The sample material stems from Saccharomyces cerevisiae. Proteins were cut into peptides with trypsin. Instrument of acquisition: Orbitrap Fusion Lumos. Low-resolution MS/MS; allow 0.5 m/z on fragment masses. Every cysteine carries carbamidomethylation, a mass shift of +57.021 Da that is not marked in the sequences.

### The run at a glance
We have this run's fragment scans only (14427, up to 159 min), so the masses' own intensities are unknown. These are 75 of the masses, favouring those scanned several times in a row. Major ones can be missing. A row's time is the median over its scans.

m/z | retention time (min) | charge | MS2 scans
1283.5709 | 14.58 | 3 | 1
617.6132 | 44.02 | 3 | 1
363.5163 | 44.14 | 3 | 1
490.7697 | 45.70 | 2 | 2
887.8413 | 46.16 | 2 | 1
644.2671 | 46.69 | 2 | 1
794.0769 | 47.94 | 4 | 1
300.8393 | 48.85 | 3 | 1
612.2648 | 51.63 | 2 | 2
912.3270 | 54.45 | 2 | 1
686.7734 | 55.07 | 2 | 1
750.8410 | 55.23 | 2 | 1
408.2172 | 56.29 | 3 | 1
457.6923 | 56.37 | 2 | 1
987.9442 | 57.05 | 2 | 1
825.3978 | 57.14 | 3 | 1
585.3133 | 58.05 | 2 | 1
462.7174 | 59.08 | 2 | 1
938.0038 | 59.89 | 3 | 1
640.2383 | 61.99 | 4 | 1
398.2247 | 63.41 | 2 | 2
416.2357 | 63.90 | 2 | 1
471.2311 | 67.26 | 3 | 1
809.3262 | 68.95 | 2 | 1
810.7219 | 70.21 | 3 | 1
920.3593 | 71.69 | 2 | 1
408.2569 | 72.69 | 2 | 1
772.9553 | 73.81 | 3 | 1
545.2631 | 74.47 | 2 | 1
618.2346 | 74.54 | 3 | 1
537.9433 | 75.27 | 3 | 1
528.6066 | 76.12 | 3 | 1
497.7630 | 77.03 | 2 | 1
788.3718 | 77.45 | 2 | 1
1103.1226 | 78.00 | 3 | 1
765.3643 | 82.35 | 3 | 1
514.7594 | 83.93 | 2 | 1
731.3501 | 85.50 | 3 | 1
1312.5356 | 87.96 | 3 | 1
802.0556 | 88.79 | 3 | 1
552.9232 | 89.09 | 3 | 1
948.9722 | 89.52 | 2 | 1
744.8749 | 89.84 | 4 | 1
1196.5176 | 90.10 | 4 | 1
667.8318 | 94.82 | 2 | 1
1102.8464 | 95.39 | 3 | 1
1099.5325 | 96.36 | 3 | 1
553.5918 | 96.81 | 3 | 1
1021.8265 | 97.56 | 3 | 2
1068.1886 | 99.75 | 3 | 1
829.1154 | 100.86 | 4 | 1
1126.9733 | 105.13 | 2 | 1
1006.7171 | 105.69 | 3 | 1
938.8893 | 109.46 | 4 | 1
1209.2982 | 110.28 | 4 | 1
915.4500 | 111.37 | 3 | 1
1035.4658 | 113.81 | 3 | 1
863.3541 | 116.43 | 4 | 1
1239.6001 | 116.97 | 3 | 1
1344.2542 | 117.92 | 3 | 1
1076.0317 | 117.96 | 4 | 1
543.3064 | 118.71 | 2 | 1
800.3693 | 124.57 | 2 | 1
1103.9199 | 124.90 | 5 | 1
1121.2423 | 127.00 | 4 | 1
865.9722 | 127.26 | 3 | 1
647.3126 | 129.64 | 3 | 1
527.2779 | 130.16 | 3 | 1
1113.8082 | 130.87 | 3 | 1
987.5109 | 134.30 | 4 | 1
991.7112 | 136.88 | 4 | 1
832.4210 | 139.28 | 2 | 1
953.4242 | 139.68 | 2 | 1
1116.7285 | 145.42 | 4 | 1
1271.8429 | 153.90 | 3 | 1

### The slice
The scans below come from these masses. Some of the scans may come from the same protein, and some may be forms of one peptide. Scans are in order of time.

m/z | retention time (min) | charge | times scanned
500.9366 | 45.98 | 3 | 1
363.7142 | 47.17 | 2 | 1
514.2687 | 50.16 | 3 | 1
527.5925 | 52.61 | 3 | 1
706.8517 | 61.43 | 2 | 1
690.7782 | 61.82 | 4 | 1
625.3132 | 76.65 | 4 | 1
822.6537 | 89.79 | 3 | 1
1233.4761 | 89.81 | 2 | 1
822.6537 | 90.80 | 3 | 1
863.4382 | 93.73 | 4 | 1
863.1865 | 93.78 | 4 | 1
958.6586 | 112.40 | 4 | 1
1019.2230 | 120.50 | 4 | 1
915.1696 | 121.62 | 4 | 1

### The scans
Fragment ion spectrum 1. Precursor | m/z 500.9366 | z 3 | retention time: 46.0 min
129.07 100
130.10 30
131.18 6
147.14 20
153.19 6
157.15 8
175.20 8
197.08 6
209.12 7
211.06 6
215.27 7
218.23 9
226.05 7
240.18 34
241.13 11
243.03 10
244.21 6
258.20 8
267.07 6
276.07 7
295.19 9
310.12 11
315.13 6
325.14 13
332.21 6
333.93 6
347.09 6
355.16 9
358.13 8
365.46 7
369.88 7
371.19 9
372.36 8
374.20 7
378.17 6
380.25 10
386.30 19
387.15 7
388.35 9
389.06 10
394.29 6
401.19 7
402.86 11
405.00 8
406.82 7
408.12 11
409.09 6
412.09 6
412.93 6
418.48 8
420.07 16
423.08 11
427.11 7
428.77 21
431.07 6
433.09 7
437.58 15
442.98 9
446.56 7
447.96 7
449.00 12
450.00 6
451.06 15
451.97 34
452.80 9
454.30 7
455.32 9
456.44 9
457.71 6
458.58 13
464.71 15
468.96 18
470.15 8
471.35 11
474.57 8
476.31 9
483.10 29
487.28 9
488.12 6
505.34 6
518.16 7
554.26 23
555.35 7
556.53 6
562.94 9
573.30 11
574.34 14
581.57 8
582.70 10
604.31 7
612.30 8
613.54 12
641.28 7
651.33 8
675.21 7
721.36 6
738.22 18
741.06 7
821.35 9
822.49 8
Candidate: KEPVKT[Phospho]PSPAPAAK - 98%
Source protein: Actin-binding protein (ABP1, P15891)
Fragment assignments: 129.07 [y1-18], 147.14 [y1], 218.23 [y2], 240.18 [b2-18], 258.20 [b2], 355.16 [b3], 369.88 [y8^2], 386.30 [y4], 387.15 [y4+i], 454.30 [b4], 554.26 [y6], 555.35 [y6+i], 641.28 [y7], 738.22 [y8]

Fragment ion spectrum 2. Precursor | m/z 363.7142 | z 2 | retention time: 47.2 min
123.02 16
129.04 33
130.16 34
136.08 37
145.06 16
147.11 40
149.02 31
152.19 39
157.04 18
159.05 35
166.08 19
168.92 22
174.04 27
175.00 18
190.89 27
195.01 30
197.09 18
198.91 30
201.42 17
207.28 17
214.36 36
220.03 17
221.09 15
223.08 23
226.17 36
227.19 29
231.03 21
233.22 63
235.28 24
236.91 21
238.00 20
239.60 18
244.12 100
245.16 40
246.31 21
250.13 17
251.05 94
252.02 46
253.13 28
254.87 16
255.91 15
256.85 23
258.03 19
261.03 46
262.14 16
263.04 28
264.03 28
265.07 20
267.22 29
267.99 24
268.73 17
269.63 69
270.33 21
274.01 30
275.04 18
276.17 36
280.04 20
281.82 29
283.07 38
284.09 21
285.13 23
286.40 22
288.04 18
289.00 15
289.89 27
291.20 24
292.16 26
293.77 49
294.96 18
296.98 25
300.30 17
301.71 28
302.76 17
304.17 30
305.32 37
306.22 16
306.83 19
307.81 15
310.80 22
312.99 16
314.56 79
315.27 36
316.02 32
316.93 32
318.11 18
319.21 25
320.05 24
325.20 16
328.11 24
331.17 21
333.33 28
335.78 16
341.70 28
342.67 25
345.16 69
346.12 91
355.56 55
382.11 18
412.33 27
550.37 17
Candidate: NSIPAPK - 90%
Source protein: Actin-binding protein (ABP1, P15891)
Fragment assignments: 147.11 [y1], 174.04 [a2], 226.17 [y2-18], 244.12 [y2], 315.27 [y3 or b3], 412.33 [y4 or b4]

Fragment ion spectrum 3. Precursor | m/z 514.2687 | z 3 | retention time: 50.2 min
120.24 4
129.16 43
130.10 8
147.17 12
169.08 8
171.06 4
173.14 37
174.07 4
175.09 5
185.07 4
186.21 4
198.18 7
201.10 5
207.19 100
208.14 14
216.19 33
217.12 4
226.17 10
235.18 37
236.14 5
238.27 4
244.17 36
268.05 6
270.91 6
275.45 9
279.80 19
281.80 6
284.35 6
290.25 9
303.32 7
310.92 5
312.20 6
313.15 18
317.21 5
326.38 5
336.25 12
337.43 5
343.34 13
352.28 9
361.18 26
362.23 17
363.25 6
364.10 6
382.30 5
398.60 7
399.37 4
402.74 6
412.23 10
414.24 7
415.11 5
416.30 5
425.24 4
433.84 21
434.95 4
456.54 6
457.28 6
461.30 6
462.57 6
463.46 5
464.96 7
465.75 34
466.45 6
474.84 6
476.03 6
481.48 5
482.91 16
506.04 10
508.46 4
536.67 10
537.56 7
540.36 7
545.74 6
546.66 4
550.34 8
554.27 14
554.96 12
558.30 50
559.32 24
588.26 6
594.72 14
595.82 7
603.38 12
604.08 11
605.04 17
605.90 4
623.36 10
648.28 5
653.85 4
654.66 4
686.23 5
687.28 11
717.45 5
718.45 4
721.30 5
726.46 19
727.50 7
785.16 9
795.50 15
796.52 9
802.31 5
Candidate: SFTPSKS[Phospho]PAPVSKK - 95%
Source protein: Actin-binding protein (ABP1, P15891)
Fragment assignments: 120.24 [immonium F], 129.16 [y1-18], 147.17 [y1], 207.19 [a2], 235.18 [b2], 275.45 [y2], 279.80 [y5^2], 336.25 [b3], 461.30 [y4], 465.75 [b13^3], 506.04 [y10-98^2], 554.96 [y10^2], 558.30 [y5], 559.32 [y5+i], 603.38 [y11^2], 605.04 [y12-98^2], 648.28 [b6], 717.45 [b7-98], 726.46 [y7], 795.50 [y8-98], 796.52 [y8-98+i]

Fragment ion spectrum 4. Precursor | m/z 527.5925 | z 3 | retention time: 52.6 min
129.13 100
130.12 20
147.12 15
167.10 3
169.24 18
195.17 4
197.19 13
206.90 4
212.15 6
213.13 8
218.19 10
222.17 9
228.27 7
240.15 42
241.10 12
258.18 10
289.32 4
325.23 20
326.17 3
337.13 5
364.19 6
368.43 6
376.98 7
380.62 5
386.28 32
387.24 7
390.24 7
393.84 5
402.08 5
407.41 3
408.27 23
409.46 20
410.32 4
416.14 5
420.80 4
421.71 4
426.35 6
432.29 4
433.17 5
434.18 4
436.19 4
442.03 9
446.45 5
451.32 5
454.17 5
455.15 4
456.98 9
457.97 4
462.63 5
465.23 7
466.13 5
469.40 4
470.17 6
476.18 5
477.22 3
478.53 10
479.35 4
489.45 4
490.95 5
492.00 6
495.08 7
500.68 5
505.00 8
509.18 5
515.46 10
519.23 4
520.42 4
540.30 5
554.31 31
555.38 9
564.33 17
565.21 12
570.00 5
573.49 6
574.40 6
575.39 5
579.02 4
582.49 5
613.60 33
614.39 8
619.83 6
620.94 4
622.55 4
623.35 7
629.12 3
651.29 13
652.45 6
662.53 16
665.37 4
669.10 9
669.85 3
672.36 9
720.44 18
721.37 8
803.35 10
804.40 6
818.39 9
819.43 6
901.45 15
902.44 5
Relative to scan 1, this peptide measures about 79.97 Da heavier. Recurring here: scan 1's b2, y1, y2, y4 and y6. Shifted by that mass: that scan's y8 to 818.39.
Candidate: KEPVKT[Phospho]PS[Phospho]PAPAAK - 99%
Source protein: Actin-binding protein (ABP1, P15891)
Fragment assignments: 129.13 [y1-18], 147.12 [y1], 218.19 [y2], 240.15 [b2-18], 258.18 [b2], 386.28 [y4], 387.24 [y4+i], 442.03 [y12^3], 465.23 [b8-98^2], 515.46 [y10-98^2], 554.31 [y6], 555.38 [y6+i], 564.33 [y10^2 or b5-18], 582.49 [b5], 613.60 [y12-98^2 or y11^2], 623.35 [y7-98], 662.53 [y12^2], 669.10 [b13-98^2], 720.44 [y8-98], 818.39 [y8], 819.43 [y8+i], 901.45 [y9-98], 902.44 [y9-98+i]

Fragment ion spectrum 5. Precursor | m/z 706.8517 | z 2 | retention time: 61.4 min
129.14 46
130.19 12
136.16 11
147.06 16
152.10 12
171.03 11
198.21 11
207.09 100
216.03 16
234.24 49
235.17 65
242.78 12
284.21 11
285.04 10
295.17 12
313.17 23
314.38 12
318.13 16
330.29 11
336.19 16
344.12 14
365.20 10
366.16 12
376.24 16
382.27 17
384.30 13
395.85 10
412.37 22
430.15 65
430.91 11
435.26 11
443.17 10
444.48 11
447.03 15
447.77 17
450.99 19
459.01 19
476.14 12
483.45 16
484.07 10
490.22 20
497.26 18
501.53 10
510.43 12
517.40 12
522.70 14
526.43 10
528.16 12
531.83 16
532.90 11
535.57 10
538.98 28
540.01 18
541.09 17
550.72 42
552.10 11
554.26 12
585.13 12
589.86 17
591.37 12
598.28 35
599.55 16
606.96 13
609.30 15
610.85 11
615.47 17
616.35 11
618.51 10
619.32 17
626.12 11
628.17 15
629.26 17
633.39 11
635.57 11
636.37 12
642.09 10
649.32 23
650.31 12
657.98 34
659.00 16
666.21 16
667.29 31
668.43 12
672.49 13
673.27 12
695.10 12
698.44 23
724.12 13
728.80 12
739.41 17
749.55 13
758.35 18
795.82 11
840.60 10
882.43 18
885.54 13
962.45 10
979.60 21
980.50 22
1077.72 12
Compared with scan 3, this peptide measures about 128.10 Da lighter. The peaks in common include scan 3's b2, b3 and y1. Moved by the same mass: that scan's y5 to 430.15 (y4 here), y7 to 598.28 (y6 here).
Candidate: SFTPSKS[Phospho]PAPVSK - 98%
Source protein: Actin-binding protein (ABP1, P15891)
Fragment assignments: 129.14 [y1-18], 147.06 [y1], 207.09 [a2], 234.24 [y2], 235.17 [b2], 318.13 [b3-18], 336.19 [b3], 430.15 [y4], 598.28 [y6], 657.98 [p-98^2], 667.29 [y7-98], 668.43 [y7-98+i], 882.43 [y9-98], 885.54 [b9-98], 979.60 [y10-98], 980.50 [y9], 1077.72 [y10]

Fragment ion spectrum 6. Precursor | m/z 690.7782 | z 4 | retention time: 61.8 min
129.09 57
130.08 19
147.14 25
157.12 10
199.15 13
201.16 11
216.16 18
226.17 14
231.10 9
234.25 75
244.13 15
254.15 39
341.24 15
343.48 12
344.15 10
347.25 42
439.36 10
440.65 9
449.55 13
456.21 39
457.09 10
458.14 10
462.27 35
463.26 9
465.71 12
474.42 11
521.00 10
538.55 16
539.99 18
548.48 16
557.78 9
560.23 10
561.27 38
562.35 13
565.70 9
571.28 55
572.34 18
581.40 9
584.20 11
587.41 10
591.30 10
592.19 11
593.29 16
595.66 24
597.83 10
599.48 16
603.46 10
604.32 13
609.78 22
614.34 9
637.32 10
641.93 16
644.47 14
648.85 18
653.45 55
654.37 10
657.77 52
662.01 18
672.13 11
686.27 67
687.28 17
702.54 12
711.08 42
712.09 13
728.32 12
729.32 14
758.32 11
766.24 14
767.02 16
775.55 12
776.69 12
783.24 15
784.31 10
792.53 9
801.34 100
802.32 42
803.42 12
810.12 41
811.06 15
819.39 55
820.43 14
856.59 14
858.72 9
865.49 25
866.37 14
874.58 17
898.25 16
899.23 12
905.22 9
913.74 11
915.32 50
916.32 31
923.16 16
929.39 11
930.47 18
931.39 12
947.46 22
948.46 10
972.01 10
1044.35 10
Candidate: RPSDDDDNES[Phospho]EDDDKQEEVDISK - 99%
Source protein: Periodic tryptophan protein 2 (PWP2, P25635)
Fragment assignments: 129.09 [a1 or y1-18], 147.14 [y1], 216.16 [y2-18], 226.17 [a2], 234.25 [y2], 254.15 [b2], 341.24 [b3], 347.25 [y3], 456.21 [b4], 457.09 [b4+i], 462.27 [y4], 463.26 [y4+i], 474.42 [y8^2 or y12^3], 561.27 [y5], 562.35 [y5+i], 571.28 [b5], 572.34 [b5+i], 653.45 [y11^2], 686.27 [b6], 687.28 [b6+i], 711.08 [y12^2], 728.32 [b12^2], 775.55 [y13^2], 783.24 [b7-18], 801.34 [b7], 802.32 [b7+i], 819.39 [y7], 820.43 [y7+i], 915.32 [b8], 916.32 [b8+i], 930.47 [y8-17], 931.39 [y8-17+i], 947.46 [y8], 948.46 [y8+i], 1044.35 [b9]

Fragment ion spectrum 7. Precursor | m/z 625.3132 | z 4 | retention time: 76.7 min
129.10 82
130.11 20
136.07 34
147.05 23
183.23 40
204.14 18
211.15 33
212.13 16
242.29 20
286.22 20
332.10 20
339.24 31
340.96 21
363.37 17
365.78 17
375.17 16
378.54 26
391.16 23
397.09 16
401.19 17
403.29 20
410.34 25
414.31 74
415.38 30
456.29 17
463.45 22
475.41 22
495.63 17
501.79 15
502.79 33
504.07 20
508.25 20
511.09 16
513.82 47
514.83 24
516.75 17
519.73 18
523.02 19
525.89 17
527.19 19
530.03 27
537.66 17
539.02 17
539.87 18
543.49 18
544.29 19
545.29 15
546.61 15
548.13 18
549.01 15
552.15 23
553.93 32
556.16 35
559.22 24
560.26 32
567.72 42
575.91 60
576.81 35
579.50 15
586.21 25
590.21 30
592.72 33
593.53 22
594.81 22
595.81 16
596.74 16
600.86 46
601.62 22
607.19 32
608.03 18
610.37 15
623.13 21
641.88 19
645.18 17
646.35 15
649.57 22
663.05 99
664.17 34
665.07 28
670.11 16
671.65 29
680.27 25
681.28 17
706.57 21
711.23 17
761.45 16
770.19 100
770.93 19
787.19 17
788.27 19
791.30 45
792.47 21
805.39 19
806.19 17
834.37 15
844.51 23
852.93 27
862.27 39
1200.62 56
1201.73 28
Candidate: ERDFDQAPLKPNQS[Phospho]SYKPIGK - 75%; ERDFDQAPLKPNQSS[Phospho]YKPIGK - 15%; ERDFDQAPLKPNQSSY[Phospho]KPIGK - 5%
Source protein: Actin-binding protein (ABP1, P15891)
Fragment assignments under the best match: 129.10 [y1-18], 136.07 [immonium Y], 147.05 [y1], 204.14 [y2], 286.22 [b2], 332.10 [b5^2], 414.31 [y4], 548.13 [b4], 663.05 [b5 or b17-98^3], 706.57 [b12^2], 791.30 [b6], 862.27 [b7], 1200.62 [b10], 1201.73 [b10+i]

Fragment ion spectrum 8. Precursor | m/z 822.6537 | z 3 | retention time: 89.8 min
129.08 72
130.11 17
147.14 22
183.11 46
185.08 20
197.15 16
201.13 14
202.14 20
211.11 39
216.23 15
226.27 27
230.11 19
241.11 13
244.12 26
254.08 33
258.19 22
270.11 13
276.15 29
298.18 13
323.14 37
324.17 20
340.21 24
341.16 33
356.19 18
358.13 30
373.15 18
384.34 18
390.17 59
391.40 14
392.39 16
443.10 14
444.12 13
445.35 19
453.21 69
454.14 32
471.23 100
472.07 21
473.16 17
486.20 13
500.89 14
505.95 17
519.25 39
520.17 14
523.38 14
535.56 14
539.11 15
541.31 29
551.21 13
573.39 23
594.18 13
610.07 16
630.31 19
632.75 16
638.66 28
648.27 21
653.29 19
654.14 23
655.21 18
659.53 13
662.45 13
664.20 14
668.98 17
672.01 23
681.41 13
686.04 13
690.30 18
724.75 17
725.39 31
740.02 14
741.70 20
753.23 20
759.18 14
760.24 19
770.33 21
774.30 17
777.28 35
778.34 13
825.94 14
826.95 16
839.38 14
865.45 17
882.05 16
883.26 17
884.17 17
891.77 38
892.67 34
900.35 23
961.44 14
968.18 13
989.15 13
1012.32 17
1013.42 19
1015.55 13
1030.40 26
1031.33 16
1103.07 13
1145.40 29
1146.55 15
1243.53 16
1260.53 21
Candidate: DNKLPLS[Phospho]NENDSS[Phospho]DEEENEK - 35%; DNKLPLSNENDS[Phospho]S[Phospho]DEEENEK - 35%; DNKLPLS[Phospho]NENDS[Phospho]SDEEENEK - 25%
Source protein: Periodic tryptophan protein 2 (PWP2, P25635)
Fragment assignments under the best match: 129.08 [y1-18], 147.14 [y1], 230.11 [b2], 276.15 [y2], 341.16 [b6^2 or b3-17], 358.13 [b3], 373.15 [y3-17], 390.17 [y3], 453.21 [b4-18], 471.23 [b4], 472.07 [b4+i], 519.25 [y4], 520.17 [y4+i], 648.27 [y5], 681.41 [b6], 753.23 [y12^2], 760.24 [y6-17], 777.28 [y6], 778.34 [y6+i], 961.44 [y8-98]

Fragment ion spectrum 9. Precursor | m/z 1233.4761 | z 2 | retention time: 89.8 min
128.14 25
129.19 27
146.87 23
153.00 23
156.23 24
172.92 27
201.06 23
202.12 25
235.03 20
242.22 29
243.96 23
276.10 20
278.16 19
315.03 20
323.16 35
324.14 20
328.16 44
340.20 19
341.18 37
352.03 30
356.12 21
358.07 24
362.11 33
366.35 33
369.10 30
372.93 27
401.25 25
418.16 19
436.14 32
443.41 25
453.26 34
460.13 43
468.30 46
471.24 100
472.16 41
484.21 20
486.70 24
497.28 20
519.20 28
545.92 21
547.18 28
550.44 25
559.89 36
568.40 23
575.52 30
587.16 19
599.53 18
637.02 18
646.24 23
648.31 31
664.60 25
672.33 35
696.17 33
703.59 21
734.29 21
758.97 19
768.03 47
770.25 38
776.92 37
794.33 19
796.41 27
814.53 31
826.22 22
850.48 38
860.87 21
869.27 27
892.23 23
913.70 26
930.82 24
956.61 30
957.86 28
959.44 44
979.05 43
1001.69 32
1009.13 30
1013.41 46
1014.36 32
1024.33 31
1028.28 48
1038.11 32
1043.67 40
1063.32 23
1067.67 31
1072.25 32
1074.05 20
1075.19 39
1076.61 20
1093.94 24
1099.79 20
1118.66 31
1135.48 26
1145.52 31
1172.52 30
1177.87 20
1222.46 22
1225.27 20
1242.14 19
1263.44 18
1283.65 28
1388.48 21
Candidate: DNKLPLS[Phospho]NENDS[Phospho]SDEEENEK - 55%; DNKLPLSNENDS[Phospho]S[Phospho]DEEENEK - 20%; DNKLPLS[Phospho]NENDSS[Phospho]DEEENEK - 20%
Source protein: Periodic tryptophan protein 2 (PWP2, P25635)
Fragment assignments under the best match: 146.87 [y1], 276.10 [y2], 358.07 [b3], 372.93 [y3-17], 471.24 [b4], 472.16 [b4+i], 519.20 [y4], 758.97 [y6-18], 776.92 [y6], 892.23 [y7], 979.05 [y8], 1063.32 [a9], 1118.66 [y18^2], 1222.46 [b11-98]

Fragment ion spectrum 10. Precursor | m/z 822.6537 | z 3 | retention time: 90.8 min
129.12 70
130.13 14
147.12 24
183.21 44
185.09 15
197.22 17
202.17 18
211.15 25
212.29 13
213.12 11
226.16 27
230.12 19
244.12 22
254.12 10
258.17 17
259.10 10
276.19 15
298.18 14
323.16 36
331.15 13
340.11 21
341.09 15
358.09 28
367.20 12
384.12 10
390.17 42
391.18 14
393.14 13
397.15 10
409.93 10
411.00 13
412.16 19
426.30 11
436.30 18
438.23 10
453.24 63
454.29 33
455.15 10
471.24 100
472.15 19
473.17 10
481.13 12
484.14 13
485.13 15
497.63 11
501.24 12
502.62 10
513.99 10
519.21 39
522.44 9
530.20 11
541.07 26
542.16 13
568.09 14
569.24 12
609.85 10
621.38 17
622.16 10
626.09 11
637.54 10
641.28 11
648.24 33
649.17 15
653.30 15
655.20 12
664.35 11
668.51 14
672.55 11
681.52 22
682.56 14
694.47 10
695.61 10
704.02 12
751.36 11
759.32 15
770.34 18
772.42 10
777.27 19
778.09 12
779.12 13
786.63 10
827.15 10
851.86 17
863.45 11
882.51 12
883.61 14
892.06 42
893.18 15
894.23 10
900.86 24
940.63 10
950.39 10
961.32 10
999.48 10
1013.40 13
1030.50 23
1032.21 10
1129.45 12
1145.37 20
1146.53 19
Candidate: DNKLPLSNENDS[Phospho]S[Phospho]DEEENEK - 75%; DNKLPLS[Phospho]NENDSS[Phospho]DEEENEK - 20%
Source protein: Periodic tryptophan protein 2 (PWP2, P25635)
Fragment assignments under the best match: 129.12 [y1-18], 147.12 [y1], 230.12 [b2], 276.19 [y2], 340.11 [b3-18], 358.09 [b3], 390.17 [y3], 391.18 [y3+i], 453.24 [b4-18], 471.24 [b4], 472.15 [b4+i], 501.24 [y4-18], 519.21 [y4], 648.24 [y5], 649.17 [y5+i], 664.35 [b6-17], 751.36 [b7-17], 759.32 [y6-18], 777.27 [y6], 778.09 [y6+i], 882.51 [b8], 900.86 [y15-98^2 or b15-18^2], 961.32 [y8-98]

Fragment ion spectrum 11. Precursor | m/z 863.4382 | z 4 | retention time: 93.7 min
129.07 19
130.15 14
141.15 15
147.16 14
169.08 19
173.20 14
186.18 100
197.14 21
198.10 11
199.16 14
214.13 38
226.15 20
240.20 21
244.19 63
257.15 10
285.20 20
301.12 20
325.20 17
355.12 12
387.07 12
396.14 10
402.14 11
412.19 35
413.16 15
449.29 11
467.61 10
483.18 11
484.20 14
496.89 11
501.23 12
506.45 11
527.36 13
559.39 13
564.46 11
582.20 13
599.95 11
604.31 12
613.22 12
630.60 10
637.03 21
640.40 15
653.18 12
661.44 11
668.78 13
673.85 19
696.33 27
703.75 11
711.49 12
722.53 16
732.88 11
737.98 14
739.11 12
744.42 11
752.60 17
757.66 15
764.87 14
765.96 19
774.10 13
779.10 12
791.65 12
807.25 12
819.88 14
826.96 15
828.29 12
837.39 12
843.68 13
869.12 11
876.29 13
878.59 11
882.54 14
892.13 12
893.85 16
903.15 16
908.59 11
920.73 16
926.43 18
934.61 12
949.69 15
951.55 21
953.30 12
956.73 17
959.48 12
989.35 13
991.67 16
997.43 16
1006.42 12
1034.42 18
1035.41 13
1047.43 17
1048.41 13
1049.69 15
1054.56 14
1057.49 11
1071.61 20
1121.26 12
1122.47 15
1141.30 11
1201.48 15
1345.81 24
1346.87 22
Candidate: NVASGAPVQKEEPEQEEIAPSLPS[Phospho]RNSIPAPK at M+1 - 80%; NVASGAPVQKEEPEQEEIAPS[Phospho]LPSRNSIPAPK at M+1 - 10%; NVASGAPVQKEEPEQEEIAPSLPSRNS[Phospho]IPAPK at M+1 - 5%
Source protein: Actin-binding protein (ABP1, P15891)
Fragment assignments under the best match: 129.07 [y1-18], 147.16 [y1], 186.18 [a2], 197.14 [b2-17], 214.13 [b2], 226.15 [y2-18], 244.19 [y2], 257.15 [a3], 285.20 [b3], 412.19 [y4], 696.33 [b8], 722.53 [y13^2], 882.54 [y8], 951.55 [y9-98], 1345.81 [y13-98], 1346.87 [y13-98+i]

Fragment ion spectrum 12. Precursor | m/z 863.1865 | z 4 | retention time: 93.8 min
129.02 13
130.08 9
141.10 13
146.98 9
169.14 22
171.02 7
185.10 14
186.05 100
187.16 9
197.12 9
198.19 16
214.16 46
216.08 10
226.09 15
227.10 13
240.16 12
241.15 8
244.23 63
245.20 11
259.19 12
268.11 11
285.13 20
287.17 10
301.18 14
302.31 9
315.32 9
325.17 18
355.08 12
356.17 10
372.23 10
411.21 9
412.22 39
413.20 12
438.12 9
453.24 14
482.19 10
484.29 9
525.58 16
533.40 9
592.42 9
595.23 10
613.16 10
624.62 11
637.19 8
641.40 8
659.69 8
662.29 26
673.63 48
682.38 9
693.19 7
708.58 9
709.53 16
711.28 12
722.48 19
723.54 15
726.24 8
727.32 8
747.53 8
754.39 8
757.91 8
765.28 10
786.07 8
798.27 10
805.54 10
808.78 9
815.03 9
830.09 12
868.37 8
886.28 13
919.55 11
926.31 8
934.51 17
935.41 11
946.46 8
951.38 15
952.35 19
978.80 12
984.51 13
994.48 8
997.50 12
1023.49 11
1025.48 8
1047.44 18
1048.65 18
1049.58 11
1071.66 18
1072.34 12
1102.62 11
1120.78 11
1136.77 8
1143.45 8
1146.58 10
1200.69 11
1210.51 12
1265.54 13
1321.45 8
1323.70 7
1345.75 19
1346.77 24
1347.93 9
Candidate: NVASGAPVQKEEPEQEEIAPSLPS[Phospho]RNSIPAPK - 55%; NVASGAPVQKEEPEQEEIAPS[Phospho]LPSRNSIPAPK - 40%
Source protein: Actin-binding protein (ABP1, P15891)
Fragment assignments under the best match: 146.98 [y1], 186.05 [a2], 197.12 [b2-17], 214.16 [b2], 244.23 [y2], 285.13 [b3], 315.32 [y3], 372.23 [b4], 411.21 [b5-18], 412.22 [y4], 413.20 [y4+i], 673.63 [y13-98^2], 934.51 [b10-18 or y17-18^2], 1072.34 [y19^2], 1120.78 [y20^2], 1146.58 [y10], 1210.51 [b12], 1345.75 [y13-98], 1346.77 [y12], 1347.93 [y12+i]

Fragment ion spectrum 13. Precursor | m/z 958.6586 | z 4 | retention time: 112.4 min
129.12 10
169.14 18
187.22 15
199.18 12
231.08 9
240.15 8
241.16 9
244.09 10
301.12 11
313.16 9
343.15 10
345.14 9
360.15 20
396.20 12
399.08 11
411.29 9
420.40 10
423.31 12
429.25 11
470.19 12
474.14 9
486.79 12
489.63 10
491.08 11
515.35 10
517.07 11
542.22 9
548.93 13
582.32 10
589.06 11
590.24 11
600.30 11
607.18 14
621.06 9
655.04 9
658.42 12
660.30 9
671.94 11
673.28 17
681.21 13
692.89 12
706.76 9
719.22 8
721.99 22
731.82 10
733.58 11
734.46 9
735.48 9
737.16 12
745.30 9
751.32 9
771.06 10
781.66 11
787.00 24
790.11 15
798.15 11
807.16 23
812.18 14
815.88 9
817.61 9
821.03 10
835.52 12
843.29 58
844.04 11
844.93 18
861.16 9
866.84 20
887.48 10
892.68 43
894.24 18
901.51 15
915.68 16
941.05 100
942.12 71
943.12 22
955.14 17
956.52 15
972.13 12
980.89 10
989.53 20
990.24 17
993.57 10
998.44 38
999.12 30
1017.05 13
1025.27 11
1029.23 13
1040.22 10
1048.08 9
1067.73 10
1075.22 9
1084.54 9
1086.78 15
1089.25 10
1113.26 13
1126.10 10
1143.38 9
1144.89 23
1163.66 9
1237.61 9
Candidate: DDNEGEDDEEDDEDDVDPVIENENIPLRDTTNR - 90%
Source protein: Ribosome assembly protein RRB1 (RRB1, Q04225)
Fragment assignments: 231.08 [b2], 345.14 [b3], 474.14 [b4], 491.08 [y4], 660.30 [b6], 843.29 [y14^2], 892.68 [y15^2], 941.05 [y16^2], 998.44 [y17^2], 1048.08 [y18^2]

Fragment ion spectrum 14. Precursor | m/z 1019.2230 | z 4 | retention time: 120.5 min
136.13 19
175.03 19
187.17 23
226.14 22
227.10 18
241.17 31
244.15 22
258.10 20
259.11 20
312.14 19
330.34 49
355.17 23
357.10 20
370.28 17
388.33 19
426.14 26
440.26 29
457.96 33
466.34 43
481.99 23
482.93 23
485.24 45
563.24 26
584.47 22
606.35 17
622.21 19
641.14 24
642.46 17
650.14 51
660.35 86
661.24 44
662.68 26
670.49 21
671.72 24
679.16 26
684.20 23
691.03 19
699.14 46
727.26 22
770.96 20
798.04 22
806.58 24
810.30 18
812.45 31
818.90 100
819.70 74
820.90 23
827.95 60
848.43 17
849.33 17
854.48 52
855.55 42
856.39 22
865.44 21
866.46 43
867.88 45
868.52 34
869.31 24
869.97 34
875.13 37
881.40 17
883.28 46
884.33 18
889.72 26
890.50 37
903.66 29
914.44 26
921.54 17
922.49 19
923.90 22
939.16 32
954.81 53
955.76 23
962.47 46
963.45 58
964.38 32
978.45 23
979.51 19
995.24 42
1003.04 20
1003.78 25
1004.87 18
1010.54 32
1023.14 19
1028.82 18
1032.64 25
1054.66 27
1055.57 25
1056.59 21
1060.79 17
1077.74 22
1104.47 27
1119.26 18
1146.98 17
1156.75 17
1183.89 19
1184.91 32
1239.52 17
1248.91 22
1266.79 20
Candidate: QEEAPEQAPEEEIEEEAEEAAPQLPSRSS[Phospho]AAPPPPPR at M+1 - 55%; QEEAPEQAPEEEIEEEAEEAAPQLPSRS[Phospho]SAAPPPPPR at M+1 - 40%; QEEAPEQAPEEEIEEEAEEAAPQLPS[Phospho]RSSAAPPPPPR at M+1 - 5%
Source protein: Actin-binding protein (ABP1, P15891)
Fragment assignments under the best match: 175.03 [y1], 258.10 [b2], 457.96 [b4], 466.34 [y4], 485.24 [y9^2], 563.24 [y5], 660.35 [y6], 661.24 [y6+i], 684.20 [b6], 812.45 [b7], 867.88 [y16^2], 883.28 [b8], 884.33 [b8+i], 939.16 [y18^2], 1003.78 [y19^2], 1054.66 [y21-98^2], 1119.26 [y22-98^2]

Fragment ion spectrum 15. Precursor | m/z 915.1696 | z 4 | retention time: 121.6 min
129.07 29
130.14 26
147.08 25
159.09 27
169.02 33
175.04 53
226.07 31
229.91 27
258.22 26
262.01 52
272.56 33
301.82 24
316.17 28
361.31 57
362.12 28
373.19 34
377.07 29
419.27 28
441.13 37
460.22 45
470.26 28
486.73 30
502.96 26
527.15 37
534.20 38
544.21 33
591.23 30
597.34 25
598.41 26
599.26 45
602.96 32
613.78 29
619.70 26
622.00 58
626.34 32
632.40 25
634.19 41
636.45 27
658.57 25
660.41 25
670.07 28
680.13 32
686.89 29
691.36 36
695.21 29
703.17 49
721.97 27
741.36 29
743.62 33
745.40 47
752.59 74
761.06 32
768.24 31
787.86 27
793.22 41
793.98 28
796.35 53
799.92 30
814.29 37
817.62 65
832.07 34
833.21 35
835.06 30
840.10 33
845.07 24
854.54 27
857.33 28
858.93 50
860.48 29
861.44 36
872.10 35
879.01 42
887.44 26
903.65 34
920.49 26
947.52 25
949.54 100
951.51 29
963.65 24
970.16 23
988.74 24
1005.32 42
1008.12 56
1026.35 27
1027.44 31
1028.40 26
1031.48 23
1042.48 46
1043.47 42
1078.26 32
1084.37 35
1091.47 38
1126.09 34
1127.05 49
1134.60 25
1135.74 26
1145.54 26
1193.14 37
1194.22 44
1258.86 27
Candidate: KM[Oxidation]TEAGSLDLIDDAGENS[Phospho]DLEDRIDNSLPGSQR - 95%
Source protein: Periodic tryptophan protein 2 (PWP2, P25635)
Fragment assignments: 175.04 [y1], 258.22 [b2-18], 361.31 [b7^2], 377.07 [b3], 544.21 [y5], 634.19 [b6], 832.07 [b16^2], 949.54 [b9], 963.65 [b18-18^2], 1091.47 [y19^2], 1127.05 [y20^2], 1135.74 [y21-98^2]

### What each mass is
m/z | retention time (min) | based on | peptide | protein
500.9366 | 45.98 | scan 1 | KEPVKT[Phospho]PSPAPAAK | ABP1
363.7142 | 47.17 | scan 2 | NSIPAPK | ABP1
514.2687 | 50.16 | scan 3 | SFTPSKS[Phospho]PAPVSKK | ABP1
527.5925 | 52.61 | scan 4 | KEPVKT[Phospho]PS[Phospho]PAPAAK | ABP1
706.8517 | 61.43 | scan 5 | SFTPSKS[Phospho]PAPVSK | ABP1
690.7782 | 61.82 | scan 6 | RPSDDDDNES[Phospho]EDDDKQEEVDISK | PWP2
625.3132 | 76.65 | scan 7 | ERDFDQAPLKPNQS[Phospho]SYKPIGK (site uncertain) | ABP1
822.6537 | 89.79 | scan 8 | DNKLPLS[Phospho]NENDSS[Phospho]DEEENEK (site uncertain) | PWP2
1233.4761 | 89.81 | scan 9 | DNKLPLS[Phospho]NENDS[Phospho]SDEEENEK (site uncertain) | PWP2
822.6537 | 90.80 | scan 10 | DNKLPLSNENDS[Phospho]S[Phospho]DEEENEK (site uncertain) | PWP2
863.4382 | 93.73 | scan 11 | NVASGAPVQKEEPEQEEIAPSLPS[Phospho]RNSIPAPK at M+1 (site uncertain) | ABP1
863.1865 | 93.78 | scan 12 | NVASGAPVQKEEPEQEEIAPSLPS[Phospho]RNSIPAPK (site uncertain) | ABP1
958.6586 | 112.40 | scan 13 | DDNEGEDDEEDDEDDVDPVIENENIPLRDTTNR | RRB1
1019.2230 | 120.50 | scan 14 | QEEAPEQAPEEEIEEEAEEAAPQLPSRSS[Phospho]AAPPPPPR at M+1 (site uncertain) | ABP1
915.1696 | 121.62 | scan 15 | KM[Oxidation]TEAGSLDLIDDAGENS[Phospho]DLEDRIDNSLPGSQR | PWP2

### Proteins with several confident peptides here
- Scans 1, 2, 3, 4, 5, 7, 11, 12 and 14: 7 peptides of Actin-binding protein (ABP1, P15891). These scans cover residues 163-189, 210-230 and 455-523 of its 592 residues.
- Scans 6, 8, 9, 10 and 15: 3 peptides of Periodic tryptophan protein 2 (PWP2, P25635). These scans cover residues 223-245, 634-666 and 901-920 of its 923 residues.